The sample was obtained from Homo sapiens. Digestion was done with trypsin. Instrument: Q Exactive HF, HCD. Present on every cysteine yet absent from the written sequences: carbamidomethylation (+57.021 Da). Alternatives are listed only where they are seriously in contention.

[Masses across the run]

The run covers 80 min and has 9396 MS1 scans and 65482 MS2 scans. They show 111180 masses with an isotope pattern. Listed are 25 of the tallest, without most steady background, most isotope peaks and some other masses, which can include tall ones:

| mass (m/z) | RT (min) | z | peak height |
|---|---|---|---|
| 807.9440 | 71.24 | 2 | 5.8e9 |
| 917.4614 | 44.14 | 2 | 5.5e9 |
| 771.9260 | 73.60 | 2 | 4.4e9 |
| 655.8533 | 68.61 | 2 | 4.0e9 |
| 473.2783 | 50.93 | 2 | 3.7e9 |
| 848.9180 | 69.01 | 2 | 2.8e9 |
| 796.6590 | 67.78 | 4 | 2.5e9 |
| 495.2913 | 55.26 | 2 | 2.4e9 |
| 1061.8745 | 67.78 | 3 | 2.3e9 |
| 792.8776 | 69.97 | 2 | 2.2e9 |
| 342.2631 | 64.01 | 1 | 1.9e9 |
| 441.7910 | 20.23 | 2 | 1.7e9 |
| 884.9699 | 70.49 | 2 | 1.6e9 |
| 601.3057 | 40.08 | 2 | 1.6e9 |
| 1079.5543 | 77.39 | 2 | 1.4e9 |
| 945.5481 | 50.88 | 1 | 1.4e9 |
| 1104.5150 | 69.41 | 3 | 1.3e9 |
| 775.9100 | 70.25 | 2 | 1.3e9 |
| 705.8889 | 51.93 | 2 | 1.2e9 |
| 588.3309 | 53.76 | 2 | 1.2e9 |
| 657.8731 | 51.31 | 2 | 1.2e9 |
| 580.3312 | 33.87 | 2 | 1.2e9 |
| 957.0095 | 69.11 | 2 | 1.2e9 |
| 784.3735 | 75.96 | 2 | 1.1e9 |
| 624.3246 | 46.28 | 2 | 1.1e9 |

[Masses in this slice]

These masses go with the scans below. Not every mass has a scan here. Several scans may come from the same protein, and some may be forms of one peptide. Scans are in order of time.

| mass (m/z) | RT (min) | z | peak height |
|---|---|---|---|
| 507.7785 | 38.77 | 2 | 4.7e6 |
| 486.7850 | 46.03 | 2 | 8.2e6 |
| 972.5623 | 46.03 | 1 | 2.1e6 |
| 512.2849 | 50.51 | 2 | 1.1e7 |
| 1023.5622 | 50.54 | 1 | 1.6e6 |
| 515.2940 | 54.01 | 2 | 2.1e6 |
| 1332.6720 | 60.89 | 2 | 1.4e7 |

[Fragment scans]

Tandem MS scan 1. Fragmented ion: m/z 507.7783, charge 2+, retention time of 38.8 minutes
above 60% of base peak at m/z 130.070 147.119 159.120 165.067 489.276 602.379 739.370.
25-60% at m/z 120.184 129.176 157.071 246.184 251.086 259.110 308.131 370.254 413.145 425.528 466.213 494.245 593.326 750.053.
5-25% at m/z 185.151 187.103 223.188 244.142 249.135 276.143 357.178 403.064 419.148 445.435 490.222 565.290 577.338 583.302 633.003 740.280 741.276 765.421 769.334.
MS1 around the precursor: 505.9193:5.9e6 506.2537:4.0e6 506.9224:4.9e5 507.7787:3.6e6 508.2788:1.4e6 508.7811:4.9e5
Assignment: FQHLGWVK
Probability: 0.99
Other candidates: none
Source protein: Glutathione S-transferase 3, mitochondrial (MGST3, O14880)
Interpreted peaks:
ion	m/z
y4	489.276
y1	147.119
y5	602.379
y2	246.184
b2-NH3	259.110
b2	276.143
b5	583.302
b5-H2O	565.290

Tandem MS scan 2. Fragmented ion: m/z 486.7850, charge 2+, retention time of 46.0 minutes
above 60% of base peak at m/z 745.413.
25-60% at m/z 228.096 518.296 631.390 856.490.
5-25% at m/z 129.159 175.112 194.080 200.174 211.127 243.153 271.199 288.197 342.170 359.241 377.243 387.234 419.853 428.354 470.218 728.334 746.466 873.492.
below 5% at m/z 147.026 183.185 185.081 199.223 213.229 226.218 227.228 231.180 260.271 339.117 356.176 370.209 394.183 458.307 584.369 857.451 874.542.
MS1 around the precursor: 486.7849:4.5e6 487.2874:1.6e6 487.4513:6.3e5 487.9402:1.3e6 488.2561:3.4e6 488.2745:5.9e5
Assignment: VQNLMVLR
Probability: 0.99
Other candidates: none
Source protein: Glucose-6-phosphate 1-dehydrogenase (G6PD, P11413)
Interpreted peaks:
ion	m/z
y6	745.413
y4	518.296
y7-NH3	856.490
y5	631.390
y1	175.112
y2	288.197
y7	873.492
b3	342.170

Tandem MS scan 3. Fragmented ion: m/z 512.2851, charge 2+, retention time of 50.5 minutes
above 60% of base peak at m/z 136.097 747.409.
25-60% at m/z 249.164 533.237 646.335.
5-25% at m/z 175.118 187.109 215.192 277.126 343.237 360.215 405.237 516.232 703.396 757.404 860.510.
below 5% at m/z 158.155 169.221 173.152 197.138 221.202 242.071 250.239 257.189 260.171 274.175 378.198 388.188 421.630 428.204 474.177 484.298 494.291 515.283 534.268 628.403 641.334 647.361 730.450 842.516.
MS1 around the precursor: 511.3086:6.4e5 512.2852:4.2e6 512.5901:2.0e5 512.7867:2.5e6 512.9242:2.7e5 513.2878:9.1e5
Assignment: YLTIQMVR
Probability: 0.99
Other candidates: none
Source protein: Ubiquitin carboxyl-terminal hydrolase 14 (USP14, P54578)
Interpreted peaks:
ion	m/z
y6	747.409
a2	249.164
y1	175.118
y7	860.510
y3	405.237
y7-H2O	842.516
y3-NH3	388.188
b3	378.198

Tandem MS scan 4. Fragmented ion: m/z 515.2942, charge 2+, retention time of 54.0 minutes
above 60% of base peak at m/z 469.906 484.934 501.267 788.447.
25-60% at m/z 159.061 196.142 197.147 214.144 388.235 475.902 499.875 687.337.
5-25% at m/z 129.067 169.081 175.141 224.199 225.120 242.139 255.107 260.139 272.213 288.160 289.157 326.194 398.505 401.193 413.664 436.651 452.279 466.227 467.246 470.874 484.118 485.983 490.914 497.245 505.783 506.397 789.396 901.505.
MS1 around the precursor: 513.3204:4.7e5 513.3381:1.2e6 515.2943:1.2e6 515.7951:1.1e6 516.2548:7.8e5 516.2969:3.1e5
Assignment: QLTWLVNR
Probability: 0.95
Other candidates: none
Source protein: Lysine-specific demethylase 2A (KDM2A, Q9Y2K7)
Interpreted peaks:
ion	m/z
y6	788.447
y3	388.235
y2	289.157
b2-NH3	225.120
y7	901.505

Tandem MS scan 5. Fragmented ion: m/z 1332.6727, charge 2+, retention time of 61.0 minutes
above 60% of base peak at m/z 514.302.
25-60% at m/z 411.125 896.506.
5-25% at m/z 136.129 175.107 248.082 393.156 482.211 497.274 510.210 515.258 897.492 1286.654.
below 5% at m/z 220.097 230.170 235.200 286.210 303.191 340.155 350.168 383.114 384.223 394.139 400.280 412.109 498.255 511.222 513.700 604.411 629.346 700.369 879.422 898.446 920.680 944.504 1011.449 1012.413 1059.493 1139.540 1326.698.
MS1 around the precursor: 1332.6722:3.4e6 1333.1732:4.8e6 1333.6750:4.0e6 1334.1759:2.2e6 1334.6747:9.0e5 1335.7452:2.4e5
Assignment: CSYVVTN[Deamidated]GLGINVFKDPVADPNKR
Probability: 0.60
Other candidates: CSYVVTNGLGIN[Deamidated]VFKDPVADPNKR (prob. 0.10)
The site of the modification is ambiguous.
Source protein: Nicotinamide phosphoribosyltransferase (NAMPT, P43490), if the peptide is right
Interpreted peaks for the first candidate:
ion	m/z
y4	514.302
y8	896.506
b3	411.125
b4	510.210
y4-NH3	497.274
a4	482.211
y11	1286.654
y5	629.346
b4 isotope	511.222
y6	700.369
internal SYV	350.168
internal GINV	384.223

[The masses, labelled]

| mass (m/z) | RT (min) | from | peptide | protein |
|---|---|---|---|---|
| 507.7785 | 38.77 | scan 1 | FQHLGWVK | MGST3 |
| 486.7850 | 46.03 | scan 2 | VQNLMVLR | G6PD |
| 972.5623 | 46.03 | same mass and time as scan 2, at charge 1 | VQNLMVLR | G6PD |
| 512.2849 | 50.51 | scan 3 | YLTIQMVR | USP14 |
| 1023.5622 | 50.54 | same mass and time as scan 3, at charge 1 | YLTIQMVR | USP14 |
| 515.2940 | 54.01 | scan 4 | QLTWLVNR | KDM2A |
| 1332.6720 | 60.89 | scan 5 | CSYVVTN[Deamidated]GLGINVFKDPVADPNKR (uncertain) | NAMPT, if the peptide is right |